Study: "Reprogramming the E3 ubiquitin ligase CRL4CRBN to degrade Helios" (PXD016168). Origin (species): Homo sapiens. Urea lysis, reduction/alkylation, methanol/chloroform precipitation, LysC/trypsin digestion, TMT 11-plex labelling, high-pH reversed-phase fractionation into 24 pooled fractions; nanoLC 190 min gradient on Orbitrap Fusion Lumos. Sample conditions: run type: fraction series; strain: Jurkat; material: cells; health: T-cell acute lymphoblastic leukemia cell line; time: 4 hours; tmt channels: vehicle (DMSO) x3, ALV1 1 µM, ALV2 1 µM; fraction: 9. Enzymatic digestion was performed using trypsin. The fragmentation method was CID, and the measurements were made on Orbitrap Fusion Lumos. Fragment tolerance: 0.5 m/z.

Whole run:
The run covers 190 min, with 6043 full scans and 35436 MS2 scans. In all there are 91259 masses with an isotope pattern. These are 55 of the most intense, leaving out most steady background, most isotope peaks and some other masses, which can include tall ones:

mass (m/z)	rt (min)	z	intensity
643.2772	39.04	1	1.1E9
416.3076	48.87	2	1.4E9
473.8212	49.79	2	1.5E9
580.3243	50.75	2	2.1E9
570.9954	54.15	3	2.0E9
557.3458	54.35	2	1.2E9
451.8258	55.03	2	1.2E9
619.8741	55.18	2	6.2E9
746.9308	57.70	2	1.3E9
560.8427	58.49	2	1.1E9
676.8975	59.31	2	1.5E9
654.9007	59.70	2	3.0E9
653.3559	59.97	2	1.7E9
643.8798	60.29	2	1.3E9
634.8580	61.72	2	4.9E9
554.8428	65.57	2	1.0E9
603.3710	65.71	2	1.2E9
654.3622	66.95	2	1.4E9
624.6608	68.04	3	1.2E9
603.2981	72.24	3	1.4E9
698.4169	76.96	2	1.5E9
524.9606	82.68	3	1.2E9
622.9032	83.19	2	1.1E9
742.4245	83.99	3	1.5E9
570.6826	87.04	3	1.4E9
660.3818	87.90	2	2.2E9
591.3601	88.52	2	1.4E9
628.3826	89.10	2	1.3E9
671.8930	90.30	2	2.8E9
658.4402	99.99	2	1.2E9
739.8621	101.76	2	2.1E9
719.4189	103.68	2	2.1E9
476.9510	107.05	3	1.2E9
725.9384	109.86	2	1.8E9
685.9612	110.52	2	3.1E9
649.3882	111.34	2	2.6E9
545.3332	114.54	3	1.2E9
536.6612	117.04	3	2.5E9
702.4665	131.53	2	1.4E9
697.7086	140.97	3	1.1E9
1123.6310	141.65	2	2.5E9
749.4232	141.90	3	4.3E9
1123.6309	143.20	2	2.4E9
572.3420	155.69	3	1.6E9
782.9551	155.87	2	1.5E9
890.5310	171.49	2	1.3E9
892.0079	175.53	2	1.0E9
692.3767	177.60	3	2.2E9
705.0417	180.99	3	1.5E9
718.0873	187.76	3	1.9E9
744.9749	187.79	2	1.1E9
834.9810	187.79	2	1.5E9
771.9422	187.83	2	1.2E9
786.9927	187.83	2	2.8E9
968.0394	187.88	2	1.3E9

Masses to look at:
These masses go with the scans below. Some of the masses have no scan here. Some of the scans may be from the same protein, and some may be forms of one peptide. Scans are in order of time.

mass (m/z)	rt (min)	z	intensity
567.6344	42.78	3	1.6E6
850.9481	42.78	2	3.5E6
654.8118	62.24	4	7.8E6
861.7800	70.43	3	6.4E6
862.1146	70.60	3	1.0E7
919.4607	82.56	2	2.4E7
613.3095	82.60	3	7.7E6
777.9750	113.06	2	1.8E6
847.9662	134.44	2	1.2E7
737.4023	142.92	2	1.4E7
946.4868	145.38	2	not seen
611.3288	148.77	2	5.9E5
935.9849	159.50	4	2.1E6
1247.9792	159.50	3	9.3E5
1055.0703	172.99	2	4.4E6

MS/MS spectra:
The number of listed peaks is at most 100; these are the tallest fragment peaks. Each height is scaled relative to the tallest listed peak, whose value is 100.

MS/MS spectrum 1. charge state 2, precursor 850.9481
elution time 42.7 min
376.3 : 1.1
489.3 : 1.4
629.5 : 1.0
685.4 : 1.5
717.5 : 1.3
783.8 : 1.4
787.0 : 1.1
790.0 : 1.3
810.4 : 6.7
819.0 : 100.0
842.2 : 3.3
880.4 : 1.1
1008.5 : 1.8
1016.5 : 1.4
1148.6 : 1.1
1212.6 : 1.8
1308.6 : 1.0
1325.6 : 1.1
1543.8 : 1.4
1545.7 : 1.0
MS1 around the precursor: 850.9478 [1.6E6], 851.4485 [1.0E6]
Fragment ions: 842.2 is parent-H2O^2 | 1008.5 is b6 | 880.4 is b5 | 376.3 is y1 | 1325.6 is b9 | 1308.6 is b9-NH3
Peptide matches:
#1 (+229.16)-C(+57.02)VNNYQGM(+15.99)LK(+229.16) - 0.90
Source protein: TIP41-like protein (TIPRL, O75663)

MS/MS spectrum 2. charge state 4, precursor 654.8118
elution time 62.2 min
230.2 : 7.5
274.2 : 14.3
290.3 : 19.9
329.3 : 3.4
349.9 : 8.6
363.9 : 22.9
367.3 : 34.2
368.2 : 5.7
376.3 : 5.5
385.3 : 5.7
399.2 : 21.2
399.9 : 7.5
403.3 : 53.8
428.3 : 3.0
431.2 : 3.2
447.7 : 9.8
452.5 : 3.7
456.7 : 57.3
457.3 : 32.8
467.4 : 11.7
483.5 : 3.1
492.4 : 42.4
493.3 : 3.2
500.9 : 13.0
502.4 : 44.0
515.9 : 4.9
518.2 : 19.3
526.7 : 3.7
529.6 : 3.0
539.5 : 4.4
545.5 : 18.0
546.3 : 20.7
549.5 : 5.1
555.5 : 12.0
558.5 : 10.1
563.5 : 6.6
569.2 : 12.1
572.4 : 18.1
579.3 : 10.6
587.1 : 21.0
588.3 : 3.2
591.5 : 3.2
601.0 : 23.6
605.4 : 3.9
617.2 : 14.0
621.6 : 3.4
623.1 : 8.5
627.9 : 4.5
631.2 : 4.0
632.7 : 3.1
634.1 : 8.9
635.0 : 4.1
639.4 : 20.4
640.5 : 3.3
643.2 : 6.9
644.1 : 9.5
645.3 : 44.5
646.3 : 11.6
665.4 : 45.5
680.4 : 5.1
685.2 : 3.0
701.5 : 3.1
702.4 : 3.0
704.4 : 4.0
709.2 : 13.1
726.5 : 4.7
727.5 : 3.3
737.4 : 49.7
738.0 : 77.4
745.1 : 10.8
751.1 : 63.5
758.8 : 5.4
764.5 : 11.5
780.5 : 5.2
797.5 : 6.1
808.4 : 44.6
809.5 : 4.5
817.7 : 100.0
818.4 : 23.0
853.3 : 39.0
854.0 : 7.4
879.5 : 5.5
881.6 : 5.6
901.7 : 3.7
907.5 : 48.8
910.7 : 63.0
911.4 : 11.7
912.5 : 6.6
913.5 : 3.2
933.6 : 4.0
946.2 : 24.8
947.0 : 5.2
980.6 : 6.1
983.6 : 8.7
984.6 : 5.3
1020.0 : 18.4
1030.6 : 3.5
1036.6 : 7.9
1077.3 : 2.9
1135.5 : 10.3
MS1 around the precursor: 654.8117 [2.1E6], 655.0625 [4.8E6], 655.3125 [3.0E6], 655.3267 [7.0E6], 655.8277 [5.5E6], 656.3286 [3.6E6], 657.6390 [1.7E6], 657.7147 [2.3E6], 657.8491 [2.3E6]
Fragment ions: 817.7 is y13^2 | 910.7 is y15^2 | 456.7 is b6^2 | 737.4 is y12^2 | 492.4 is b7^2 | 853.3 is y14^2 | 367.3 is b1 | 946.2 is y16^2 | 601.0 is b9^2 | 363.9 is b4^2 | 399.2 is b5^2 | 290.3 is b3^2 | 572.4 is b8^2 | 545.5 is y13^3 | 709.2 is y11^2 | 569.2 is y14^3 | 579.3 is b3 | 983.6 is b7 | 797.5 is b5 | 368.2 is b1+i | 984.6 is b7+i | 726.5 is b4
Peptide matches:
#1 (+229.16)-HPDFADAC(+57.02)GLMNNNIEEQRR - 0.99
Source protein: Dynamin-1-like protein (DNM1L, O00429)

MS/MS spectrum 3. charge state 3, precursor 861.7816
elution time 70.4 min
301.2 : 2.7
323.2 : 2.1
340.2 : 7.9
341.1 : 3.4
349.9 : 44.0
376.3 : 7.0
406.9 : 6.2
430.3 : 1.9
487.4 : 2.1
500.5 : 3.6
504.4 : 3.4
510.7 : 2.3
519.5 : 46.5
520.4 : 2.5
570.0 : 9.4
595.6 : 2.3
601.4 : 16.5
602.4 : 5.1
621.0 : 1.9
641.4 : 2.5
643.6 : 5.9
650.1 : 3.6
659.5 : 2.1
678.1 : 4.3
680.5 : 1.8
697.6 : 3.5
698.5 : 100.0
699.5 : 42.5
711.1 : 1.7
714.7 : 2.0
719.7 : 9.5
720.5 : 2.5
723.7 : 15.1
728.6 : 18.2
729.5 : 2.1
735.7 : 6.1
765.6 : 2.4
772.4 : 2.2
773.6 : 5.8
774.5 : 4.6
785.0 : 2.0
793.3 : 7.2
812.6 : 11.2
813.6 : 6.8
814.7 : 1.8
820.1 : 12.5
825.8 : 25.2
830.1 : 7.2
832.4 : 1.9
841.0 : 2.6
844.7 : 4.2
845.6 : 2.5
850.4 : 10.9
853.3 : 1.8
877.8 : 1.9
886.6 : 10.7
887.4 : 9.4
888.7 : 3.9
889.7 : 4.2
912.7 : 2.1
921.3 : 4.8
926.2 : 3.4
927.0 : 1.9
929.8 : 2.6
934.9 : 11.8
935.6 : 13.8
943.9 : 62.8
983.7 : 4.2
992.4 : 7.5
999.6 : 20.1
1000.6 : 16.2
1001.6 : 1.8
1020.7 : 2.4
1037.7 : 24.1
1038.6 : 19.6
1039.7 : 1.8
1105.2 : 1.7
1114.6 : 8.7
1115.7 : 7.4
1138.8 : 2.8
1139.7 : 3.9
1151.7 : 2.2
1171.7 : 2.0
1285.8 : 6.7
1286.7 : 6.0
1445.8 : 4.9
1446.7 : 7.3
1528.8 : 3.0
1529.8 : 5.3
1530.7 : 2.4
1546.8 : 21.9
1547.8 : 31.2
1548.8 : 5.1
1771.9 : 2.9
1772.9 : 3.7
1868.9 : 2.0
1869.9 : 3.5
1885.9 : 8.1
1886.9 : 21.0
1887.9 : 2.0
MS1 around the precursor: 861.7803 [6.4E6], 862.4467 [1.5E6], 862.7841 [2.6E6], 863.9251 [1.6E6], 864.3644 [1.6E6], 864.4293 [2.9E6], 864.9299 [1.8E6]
Fragment ions: 698.5 is y4 | 943.9 is b15^2 | 519.5 is y7^2 | 349.9 is y4^2 | 699.5 is y4+i | 1037.7 is y7 | 1546.8 is b12 | 999.6 is b7 | 1038.6 is y7+i | 601.4 is y3 | 1000.6 is b7+i | 723.7 is b11^2 | 812.6 is y5 | 886.6 is b6 | 570.0 is y8^2 | 1114.6 is b8 | 1885.9 is b15 | 1115.7 is b8+i | 376.3 is y1 | 1285.8 is b10 | 406.9 is y5^2 | 1286.7 is b10+i | 643.6 is b10^2 | 773.6 is b5 | 1529.8 is b12-NH3 | 602.4 is y3+i | 1445.8 is b11 | 1772.9 is b14+i | 650.1 is y9^2 | 504.4 is y2 | 1528.8 is b12-H2O | 1771.9 is b14 | 1138.8 is y8 | 301.2 is y3^2 | 1530.7 is b12-NH3+i | 659.5 is b4 | 487.4 is y2-NH3 | 1171.7 is b9 | 430.3 is b2 | 680.5 is y4-H2O
Peptide matches:
#1 (+229.16)-TVNDNLIDGNC(+57.02)TPQNPPQK(+229.16) - 0.99
Source protein: Inactive histone-lysine N-methyltransferase 2E (KMT2E, Q8IZD2)

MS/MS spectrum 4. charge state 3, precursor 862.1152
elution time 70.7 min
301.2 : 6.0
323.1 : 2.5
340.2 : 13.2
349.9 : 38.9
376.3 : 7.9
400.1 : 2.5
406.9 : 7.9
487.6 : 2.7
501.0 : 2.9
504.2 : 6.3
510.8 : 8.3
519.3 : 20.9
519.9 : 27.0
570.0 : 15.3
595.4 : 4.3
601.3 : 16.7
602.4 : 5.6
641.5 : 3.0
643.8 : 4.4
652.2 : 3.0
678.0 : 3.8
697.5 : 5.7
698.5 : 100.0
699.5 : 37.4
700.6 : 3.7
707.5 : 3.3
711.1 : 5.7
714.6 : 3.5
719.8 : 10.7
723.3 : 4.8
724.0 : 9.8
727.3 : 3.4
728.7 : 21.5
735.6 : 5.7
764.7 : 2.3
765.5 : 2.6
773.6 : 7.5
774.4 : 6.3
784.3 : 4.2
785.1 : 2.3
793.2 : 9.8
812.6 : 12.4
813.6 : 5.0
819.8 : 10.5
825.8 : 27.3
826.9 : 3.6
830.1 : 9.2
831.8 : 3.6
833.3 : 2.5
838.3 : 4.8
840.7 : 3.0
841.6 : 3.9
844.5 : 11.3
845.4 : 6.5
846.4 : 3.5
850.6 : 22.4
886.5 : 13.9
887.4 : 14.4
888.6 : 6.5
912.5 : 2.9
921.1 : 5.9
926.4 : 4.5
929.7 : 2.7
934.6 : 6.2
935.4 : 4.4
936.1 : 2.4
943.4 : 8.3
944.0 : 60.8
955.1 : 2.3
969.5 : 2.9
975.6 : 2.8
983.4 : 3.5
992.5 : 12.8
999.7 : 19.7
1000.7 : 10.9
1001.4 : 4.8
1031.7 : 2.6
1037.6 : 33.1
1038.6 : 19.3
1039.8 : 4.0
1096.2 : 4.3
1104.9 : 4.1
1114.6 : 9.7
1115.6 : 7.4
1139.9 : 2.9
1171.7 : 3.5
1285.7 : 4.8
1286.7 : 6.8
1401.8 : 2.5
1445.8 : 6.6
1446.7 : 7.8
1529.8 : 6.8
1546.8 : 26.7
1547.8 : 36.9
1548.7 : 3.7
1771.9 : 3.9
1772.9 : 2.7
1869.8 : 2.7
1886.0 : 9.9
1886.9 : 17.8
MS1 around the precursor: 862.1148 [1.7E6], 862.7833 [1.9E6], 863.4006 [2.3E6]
Against scan 3, the neutral mass is about 1.00 Da heavier. Recurring here: scan 3's y3^2, y4, y4^2, y5, y5^2, y7, y7^2 and y8^2.
Fragment ions: 698.5 is y4 | 944.0 is b15^2 | 349.9 is y4^2 | 699.5 is y4+i | 1547.8 is b12 | 1037.6 is y7 | 519.3 is y7^2 | 999.7 is b7 | 1038.6 is y7+i | 1886.9 is b15 | 601.3 is y3 | 570.0 is y8^2 | 887.4 is b14^2 | 886.5 is b6 | 992.5 is b16^2 | 812.6 is y5 | 1000.7 is b7+i | 724.0 is b11^2 | 793.2 is y12^2 | 1114.6 is b8 | 406.9 is y5^2 | 376.3 is y1 | 1446.7 is b11 | 1115.6 is b8+i | 1529.8 is b12-H2O | 1286.7 is b10 | 301.2 is y3^2 | 602.4 is y3+i | 813.6 is y5+i | 1548.7 is b12+i | 1171.7 is b9 | 707.5 is y10^2 | 765.5 is b12-H2O^2
Peptide matches:
#1 (+229.16)-TVNDNLIDGN(+0.98)C(+57.02)TPQNPPQK(+229.16) - 0.65
#2 (+229.16)-TVNDN(+0.98)LIDGNC(+57.02)TPQNPPQK(+229.16) - 0.10
Source protein: Inactive histone-lysine N-methyltransferase 2E (KMT2E, Q8IZD2), if the peptide is right

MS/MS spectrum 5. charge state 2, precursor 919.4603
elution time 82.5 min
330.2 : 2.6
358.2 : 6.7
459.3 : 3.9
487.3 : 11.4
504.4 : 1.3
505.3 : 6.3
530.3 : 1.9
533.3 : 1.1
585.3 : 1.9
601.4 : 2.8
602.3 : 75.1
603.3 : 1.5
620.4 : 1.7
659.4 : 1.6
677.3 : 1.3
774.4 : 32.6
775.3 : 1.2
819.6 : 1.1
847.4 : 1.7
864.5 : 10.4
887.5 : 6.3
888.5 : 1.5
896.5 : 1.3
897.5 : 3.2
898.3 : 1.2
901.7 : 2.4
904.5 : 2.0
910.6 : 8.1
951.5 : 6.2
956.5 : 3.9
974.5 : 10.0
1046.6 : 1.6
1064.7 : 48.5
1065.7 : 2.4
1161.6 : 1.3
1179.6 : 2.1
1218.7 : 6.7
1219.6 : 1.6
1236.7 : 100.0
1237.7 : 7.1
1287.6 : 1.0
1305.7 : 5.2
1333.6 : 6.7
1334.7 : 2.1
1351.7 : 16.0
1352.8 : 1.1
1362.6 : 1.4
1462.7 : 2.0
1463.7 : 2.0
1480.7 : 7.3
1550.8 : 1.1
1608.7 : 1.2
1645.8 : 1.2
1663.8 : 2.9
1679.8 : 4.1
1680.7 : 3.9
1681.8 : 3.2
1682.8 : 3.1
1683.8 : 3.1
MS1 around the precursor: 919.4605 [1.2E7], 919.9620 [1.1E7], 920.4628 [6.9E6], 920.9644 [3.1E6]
Fragment ions: 1236.7 is y12 | 602.3 is b3 | 1064.7 is y10 | 774.4 is b5 | 1351.7 is y13 | 487.3 is b2 | 864.5 is y8 | 974.5 is b7 | 910.6 is parent-H2O^2 | 1480.7 is y14 | 1237.7 is y12+i | 1333.6 is y13-H2O | 887.5 is b6 | 951.5 is y9 | 1305.7 is b10 | 956.5 is b7-H2O | 1663.8 is b14 | 330.2 is a1 | 1065.7 is y10+i | 1179.6 is y11 | 1462.7 is y14-H2O | 620.4 is y6 | 1046.6 is y10-H2O | 659.4 is b4 | 888.5 is b6+i | 1161.6 is y11-H2O | 775.3 is b5+i | 1550.8 is b13 | 1352.8 is y13+i
Peptide matches:
#1 (+229.16)-QEN(+0.98)GDLSPFSGTSLR - 0.99
Source protein: a variant or close relative of 1-phosphatidylinositol 4,5-bisphosphate phosphodiesterase gamma-1 (PLCG1, P19174)

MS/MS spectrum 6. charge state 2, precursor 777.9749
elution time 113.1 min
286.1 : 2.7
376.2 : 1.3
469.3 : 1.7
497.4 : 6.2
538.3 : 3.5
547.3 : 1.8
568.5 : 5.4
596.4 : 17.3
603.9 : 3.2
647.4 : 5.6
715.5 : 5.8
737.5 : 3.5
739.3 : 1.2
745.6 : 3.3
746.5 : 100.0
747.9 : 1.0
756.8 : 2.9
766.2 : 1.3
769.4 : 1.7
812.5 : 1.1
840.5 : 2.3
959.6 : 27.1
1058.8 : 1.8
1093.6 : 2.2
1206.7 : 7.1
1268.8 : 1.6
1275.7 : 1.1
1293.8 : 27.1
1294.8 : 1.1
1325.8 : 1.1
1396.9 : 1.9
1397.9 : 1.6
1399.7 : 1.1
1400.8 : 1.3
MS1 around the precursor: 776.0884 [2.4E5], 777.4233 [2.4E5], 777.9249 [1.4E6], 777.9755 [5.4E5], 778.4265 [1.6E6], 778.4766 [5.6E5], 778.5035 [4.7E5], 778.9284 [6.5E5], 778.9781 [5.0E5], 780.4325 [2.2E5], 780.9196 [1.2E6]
Fragment ions: 959.6 is y6 | 596.4 is b4 | 497.4 is b3 | 715.5 is y4 | 568.5 is a4 | 840.5 is b6 | 469.3 is a3
Peptide matches:
#1 (+229.16)-GPLVPFPNQK(+229.16) - 0.99
Source protein: N-lysine methyltransferase KMT5A (KMT5A, Q9NQR1)

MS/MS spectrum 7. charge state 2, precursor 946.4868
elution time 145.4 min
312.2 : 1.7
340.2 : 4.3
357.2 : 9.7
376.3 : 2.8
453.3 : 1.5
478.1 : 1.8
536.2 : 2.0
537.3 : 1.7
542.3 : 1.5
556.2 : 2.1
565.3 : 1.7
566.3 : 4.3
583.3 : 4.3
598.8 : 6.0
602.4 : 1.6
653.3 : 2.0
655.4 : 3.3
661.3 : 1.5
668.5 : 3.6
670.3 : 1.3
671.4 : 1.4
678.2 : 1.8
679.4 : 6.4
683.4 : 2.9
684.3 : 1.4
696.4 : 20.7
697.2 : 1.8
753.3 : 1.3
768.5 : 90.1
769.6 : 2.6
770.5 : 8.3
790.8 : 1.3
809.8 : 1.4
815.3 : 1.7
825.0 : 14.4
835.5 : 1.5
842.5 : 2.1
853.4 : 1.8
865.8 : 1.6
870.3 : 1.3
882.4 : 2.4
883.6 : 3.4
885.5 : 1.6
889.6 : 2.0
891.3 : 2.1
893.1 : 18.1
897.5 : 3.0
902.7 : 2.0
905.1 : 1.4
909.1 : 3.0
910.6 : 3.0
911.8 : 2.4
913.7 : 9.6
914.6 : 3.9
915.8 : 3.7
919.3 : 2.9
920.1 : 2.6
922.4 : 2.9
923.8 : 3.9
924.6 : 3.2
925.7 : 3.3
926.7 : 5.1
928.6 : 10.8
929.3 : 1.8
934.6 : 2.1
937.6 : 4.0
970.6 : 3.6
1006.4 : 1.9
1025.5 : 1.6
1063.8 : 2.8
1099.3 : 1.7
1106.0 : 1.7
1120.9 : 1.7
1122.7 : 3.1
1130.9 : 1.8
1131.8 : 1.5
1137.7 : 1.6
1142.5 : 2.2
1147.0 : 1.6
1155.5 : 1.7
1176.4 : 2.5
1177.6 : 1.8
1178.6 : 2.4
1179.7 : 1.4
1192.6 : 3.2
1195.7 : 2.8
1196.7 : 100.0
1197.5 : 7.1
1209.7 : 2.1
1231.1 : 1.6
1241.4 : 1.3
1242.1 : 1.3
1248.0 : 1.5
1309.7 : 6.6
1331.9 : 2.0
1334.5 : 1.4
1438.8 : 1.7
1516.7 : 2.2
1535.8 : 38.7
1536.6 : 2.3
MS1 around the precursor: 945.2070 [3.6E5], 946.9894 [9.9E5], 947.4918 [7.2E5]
Fragment ions: 1196.7 is y8 | 768.5 is y11^2 | 1535.8 is y11 | 696.4 is b6 | 825.0 is y12^2 | 357.2 is b3 | 770.5 is y4 | 1197.5 is y8+i | 1309.7 is y9 | 679.4 is b6-NH3 | 566.3 is b5-NH3 | 340.2 is b3-NH3 | 583.3 is b5 | 937.6 is parent-H2O^2 | 668.5 is a6 | 970.6 is y6 | 883.6 is y5 | 655.4 is y9^2 | 1192.6 is b11-NH3 | 1122.7 is b10 | 922.4 is b8 | 683.4 is y3 | 376.3 is y1 | 1178.6 is y8-H2O | 1516.7 is b13 | 1209.7 is b11 | 536.2 is y2 | 697.2 is b6+i | 684.3 is y3+i
Peptide matches:
#1 NEIPEIPESISFC(+57.02)K(+229.16) - 0.99
Source protein: Leucine-rich repeat-containing protein 1 (LRRC1, Q9BTT6)

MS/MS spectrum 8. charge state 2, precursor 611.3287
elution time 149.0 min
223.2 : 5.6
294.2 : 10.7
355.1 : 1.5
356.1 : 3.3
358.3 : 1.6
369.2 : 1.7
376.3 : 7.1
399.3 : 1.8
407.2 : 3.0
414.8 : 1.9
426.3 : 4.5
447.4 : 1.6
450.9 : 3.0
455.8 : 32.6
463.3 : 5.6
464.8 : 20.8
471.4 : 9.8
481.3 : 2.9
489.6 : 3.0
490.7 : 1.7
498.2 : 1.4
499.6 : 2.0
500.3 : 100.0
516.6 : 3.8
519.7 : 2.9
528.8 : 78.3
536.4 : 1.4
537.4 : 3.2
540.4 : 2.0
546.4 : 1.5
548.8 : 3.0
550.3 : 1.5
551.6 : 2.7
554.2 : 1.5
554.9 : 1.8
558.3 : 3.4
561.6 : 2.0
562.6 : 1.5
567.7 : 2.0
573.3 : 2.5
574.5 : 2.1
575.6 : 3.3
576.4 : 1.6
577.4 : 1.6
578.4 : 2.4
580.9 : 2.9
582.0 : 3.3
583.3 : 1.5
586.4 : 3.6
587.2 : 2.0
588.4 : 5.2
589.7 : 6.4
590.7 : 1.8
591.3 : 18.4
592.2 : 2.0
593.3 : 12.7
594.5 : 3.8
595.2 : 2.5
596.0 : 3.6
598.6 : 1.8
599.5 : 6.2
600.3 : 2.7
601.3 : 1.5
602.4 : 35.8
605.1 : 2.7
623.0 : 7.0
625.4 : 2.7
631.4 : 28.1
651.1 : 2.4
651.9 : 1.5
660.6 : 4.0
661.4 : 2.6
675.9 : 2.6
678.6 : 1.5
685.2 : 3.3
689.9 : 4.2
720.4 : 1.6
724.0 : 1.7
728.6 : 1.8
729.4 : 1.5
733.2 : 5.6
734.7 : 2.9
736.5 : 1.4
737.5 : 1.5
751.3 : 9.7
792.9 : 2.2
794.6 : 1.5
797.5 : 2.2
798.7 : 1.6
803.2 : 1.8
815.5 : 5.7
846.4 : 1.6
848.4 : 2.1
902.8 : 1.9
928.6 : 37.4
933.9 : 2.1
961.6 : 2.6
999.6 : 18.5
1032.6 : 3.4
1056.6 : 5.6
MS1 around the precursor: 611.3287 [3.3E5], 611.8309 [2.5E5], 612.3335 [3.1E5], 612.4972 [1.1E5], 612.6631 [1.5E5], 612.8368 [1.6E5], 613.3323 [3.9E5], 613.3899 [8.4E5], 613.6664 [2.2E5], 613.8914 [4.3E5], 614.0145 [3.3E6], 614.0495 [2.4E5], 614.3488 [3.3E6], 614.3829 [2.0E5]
Fragment ions: 928.6 is b6 | 602.4 is parent-H2O^2 | 631.4 is b3 | 999.6 is b7 | 591.3 is y6 | 294.2 is y3 | 471.4 is b2 | 751.3 is y7 | 815.5 is b5 | 1056.6 is b8 | 223.2 is y2 | 407.2 is y4 | 573.3 is y6-H2O | 797.5 is b5-H2O | 592.2 is y6+i
Peptide matches:
#1 (+229.16)-QIC(+57.02)PSLAGF - 0.99
Source protein: Condensin complex subunit 2 (NCAPH, Q15003)

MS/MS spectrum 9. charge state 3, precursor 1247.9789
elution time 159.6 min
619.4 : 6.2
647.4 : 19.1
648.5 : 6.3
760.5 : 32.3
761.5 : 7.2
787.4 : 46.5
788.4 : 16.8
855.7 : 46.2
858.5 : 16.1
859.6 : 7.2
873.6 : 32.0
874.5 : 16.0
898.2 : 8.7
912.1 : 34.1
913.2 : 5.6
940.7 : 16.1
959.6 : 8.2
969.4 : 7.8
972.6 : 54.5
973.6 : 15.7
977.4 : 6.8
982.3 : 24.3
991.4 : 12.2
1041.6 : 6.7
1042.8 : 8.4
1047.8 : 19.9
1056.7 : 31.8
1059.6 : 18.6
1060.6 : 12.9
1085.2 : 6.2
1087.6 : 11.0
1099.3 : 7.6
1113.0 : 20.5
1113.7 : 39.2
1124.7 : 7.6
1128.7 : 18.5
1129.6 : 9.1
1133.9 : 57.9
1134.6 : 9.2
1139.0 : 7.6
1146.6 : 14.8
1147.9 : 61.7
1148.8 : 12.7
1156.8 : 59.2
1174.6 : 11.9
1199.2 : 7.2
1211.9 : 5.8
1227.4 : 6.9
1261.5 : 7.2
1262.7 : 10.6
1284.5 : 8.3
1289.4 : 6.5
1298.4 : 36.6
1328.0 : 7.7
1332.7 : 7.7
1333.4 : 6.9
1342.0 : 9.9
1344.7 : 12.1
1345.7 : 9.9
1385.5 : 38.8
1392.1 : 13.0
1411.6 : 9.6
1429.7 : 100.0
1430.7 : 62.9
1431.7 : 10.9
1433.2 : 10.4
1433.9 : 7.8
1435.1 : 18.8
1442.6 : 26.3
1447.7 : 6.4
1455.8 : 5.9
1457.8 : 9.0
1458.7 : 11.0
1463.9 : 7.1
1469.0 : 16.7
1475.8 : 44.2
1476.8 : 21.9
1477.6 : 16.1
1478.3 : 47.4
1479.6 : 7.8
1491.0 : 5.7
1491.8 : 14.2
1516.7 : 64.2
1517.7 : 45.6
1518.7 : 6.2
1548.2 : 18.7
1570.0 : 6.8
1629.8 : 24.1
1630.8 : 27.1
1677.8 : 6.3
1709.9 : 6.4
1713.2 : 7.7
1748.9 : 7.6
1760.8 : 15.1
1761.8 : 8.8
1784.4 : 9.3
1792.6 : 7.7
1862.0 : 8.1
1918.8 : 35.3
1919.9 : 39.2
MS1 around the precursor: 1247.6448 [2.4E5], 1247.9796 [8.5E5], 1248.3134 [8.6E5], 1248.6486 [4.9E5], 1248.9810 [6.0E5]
Fragment ions: 1429.7 is y15 | 1516.7 is y16 | 1430.7 is y15+i | 1147.9 is b21-H2O^2 | 1156.8 is b21^2 | 1133.9 is y23^2 | 972.6 is b8 | 787.4 is y8 | 855.7 is b15^2 | 1517.7 is y16+i | 1475.8 is b13 | 1919.9 is y20+i | 1385.5 is y28^2 | 1298.4 is y26^2 | 1918.8 is y20 | 912.1 is b16^2 | 760.5 is b6 | 873.6 is b7 | 1056.7 is b19^2 | 1630.8 is y17+i | 1442.6 is b27^2 | 982.3 is b18-H2O^2 | 1629.8 is y17 | 1476.8 is b13+i | 1113.0 is b20^2 | 1047.8 is b19-H2O^2 | 647.4 is b5 | 1435.1 is y29^2 | 1548.2 is y31^2 | 1059.6 is b9 | 1128.7 is b10-H2O | 788.4 is y8+i | 1469.0 is b28-H2O^2 | 858.5 is y9 | 940.7 is b17^2 | 874.5 is b7+i | 973.6 is b8+i | 1760.8 is y18 | 1146.6 is b10 | 1392.1 is b26^2 | 1060.6 is b9+i | 991.4 is b18^2 | 1344.7 is b12 | 1174.6 is y12 | 1087.6 is y11 | 1342.0 is y27^2 | 1345.7 is b12+i | 1129.6 is b10-H2O+i | 1457.8 is b13-H2O | 1761.8 is y18+i | 1284.5 is b24^2 | 959.6 is y10 | 1862.0 is y19 or b17-H2O | 1328.0 is b25^2 | 1332.7 is y14 | 1124.7 is y23-H2O^2 | 859.6 is y9+i | 761.5 is b6+i | 1261.5 is y13 | 1199.2 is y24^2 | 1570.0 is b30^2 | 1041.6 is b9-H2O | 1709.9 is b15 | 1677.8 is b32^2 | 648.5 is b5+i | 1085.2 is y22^2 | 619.4 is a5
Peptide matches:
#1 (+229.16)-SSSGVLLVSSPTMPHLGTMLSPASSQTAPSSQAAAR isolated at M+1 - 0.95
Source protein: Nuclear factor related to kappa-B-binding protein (NFRKB, Q6P4R8)

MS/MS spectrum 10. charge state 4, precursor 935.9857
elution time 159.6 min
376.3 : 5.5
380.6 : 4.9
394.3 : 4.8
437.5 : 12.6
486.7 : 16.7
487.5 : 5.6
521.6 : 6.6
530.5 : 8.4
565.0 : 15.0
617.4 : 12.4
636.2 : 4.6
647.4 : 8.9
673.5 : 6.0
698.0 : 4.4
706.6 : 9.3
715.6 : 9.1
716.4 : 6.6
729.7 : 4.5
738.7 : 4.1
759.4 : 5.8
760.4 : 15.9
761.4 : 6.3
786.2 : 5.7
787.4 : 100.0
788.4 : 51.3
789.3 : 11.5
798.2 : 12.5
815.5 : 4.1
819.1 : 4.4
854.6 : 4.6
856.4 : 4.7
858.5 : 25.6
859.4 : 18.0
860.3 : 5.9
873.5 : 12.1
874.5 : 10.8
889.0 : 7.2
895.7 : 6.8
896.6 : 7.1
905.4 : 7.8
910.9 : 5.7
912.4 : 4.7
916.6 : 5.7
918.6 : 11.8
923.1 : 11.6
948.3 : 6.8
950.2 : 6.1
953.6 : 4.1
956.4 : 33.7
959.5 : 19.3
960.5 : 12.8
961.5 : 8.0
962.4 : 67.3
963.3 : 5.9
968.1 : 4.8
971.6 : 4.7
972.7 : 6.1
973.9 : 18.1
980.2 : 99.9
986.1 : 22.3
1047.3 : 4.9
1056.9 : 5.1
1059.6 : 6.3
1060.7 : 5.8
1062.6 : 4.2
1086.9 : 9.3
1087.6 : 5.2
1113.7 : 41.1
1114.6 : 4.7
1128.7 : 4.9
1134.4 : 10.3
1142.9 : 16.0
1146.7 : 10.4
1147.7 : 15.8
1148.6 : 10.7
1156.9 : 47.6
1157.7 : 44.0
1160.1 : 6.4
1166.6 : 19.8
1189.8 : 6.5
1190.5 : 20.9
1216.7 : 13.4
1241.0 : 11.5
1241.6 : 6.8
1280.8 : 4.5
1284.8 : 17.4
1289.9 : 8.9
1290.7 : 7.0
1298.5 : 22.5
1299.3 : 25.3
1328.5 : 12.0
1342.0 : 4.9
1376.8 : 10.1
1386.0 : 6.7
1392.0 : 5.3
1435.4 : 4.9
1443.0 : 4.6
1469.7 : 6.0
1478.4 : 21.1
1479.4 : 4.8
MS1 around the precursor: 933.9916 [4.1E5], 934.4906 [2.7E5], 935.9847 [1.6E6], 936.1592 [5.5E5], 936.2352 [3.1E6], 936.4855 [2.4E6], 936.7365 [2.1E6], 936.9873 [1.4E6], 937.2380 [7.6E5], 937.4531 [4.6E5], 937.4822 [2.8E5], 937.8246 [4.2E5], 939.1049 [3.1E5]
Fragment ions: 787.4 is y8 | 788.4 is y8+i | 1156.9 is b21^2 | 1157.7 is y12-NH3 | 858.5 is y9 | 1298.5 is y26^2 | 959.5 is y10 | 859.4 is y9+i | 760.4 is b6 | 1147.7 is b21-H2O^2 | 960.5 is y10+i | 437.5 is b7^2 | 873.5 is b7 | 1146.7 is b10 | 715.6 is y15^2 | 647.4 is b5 | 761.4 is b6+i | 1059.6 is b9 | 972.7 is b8 | 376.3 is a2 | 1087.6 is y11 | 1128.7 is b10-H2O | 1342.0 is y27^2
Peptide matches:
#1 (+229.16)-SSSGVLLVSSPTMPHLGTMLSPASSQTAPSSQAAAR - 0.90
Source protein: Nuclear factor related to kappa-B-binding protein (NFRKB, Q6P4R8)

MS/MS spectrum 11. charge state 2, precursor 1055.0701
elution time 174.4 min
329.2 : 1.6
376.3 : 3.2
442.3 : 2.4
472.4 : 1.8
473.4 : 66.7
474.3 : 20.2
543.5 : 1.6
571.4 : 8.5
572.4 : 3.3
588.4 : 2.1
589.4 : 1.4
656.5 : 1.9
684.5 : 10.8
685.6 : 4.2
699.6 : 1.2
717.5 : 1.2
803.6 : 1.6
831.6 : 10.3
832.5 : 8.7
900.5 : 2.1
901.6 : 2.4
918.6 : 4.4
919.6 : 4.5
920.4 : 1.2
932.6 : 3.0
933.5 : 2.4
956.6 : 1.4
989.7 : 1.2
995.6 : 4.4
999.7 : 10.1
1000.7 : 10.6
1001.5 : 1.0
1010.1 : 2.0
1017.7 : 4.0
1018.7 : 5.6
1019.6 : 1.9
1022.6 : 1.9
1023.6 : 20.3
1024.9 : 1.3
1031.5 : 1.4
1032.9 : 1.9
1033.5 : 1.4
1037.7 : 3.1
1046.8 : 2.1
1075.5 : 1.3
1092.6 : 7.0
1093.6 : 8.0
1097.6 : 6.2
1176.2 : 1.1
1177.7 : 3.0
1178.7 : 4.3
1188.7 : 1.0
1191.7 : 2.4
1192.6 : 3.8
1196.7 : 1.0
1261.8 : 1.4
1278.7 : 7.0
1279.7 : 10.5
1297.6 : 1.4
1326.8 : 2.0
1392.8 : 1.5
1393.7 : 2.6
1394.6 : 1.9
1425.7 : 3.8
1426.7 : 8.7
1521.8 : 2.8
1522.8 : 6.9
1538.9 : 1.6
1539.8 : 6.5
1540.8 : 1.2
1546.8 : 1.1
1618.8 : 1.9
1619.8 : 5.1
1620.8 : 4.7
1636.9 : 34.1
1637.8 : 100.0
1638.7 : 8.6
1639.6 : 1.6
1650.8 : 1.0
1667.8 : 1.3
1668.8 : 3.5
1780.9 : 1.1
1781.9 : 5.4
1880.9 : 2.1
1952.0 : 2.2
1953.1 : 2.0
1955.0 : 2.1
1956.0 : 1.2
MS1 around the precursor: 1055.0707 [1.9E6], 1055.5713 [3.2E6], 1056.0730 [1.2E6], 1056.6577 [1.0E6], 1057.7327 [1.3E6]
Fragment ions: 473.4 is y2 | 1636.9 is b12 | 474.3 is y2+i | 684.5 is b4 | 831.6 is b5 or y5 | 999.7 is b7-H2O | 571.4 is b3 | 1092.6 is y7 | 1619.8 is b12-NH3 | 1620.8 is b12-NH3+i | 918.6 is b6 | 685.6 is b4+i | 1017.7 is b7 | 1425.7 is y10 | 572.4 is b3+i | 376.3 is y1 | 1177.7 is b8 | 932.6 is y6 | 442.3 is b2 | 1191.7 is y8 | 901.6 is b6-NH3 | 588.4 is y3 | 900.5 is b6-H2O | 1392.8 is b10
Peptide matches:
#1 (+229.16)-VIELFSVC(+57.02)TNEDPK(+229.16) - 0.99
Source protein: Lymphokine-activated killer T-cell-originated protein kinase (PBK, Q96KB5)

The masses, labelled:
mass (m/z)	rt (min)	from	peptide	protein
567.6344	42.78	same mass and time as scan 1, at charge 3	(+229.16)-C(+57.02)VNNYQGM(+15.99)LK(+229.16)	TIPRL
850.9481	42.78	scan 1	(+229.16)-C(+57.02)VNNYQGM(+15.99)LK(+229.16)	TIPRL
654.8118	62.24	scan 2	(+229.16)-HPDFADAC(+57.02)GLMNNNIEEQRR	DNM1L
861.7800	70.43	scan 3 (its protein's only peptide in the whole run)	(+229.16)-TVNDNLIDGNC(+57.02)TPQNPPQK(+229.16)	KMT2E (rests on one peptide)
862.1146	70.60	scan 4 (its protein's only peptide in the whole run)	(+229.16)-TVNDNLIDGN(+0.98)C(+57.02)TPQNPPQK(+229.16) (uncertain)	KMT2E, if the peptide is right (rests on one peptide)
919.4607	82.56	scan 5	(+229.16)-QEN(+0.98)GDLSPFSGTSLR	a variant or close relative of PLCG1
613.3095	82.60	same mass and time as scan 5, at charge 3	(+229.16)-QEN(+0.98)GDLSPFSGTSLR	a variant or close relative of PLCG1
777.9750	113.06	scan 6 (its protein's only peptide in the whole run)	(+229.16)-GPLVPFPNQK(+229.16)	KMT5A (rests on one peptide)
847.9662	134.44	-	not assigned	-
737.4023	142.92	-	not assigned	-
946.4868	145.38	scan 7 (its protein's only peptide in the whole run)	NEIPEIPESISFC(+57.02)K(+229.16)	LRRC1 (rests on one peptide)
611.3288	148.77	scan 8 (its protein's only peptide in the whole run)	(+229.16)-QIC(+57.02)PSLAGF	NCAPH (rests on one peptide)
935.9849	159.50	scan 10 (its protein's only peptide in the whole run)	(+229.16)-SSSGVLLVSSPTMPHLGTMLSPASSQTAPSSQAAAR	NFRKB (rests on one peptide)
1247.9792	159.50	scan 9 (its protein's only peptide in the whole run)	(+229.16)-SSSGVLLVSSPTMPHLGTMLSPASSQTAPSSQAAAR isolated at M+1	NFRKB (rests on one peptide)
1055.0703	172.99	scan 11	(+229.16)-VIELFSVC(+57.02)TNEDPK(+229.16)	PBK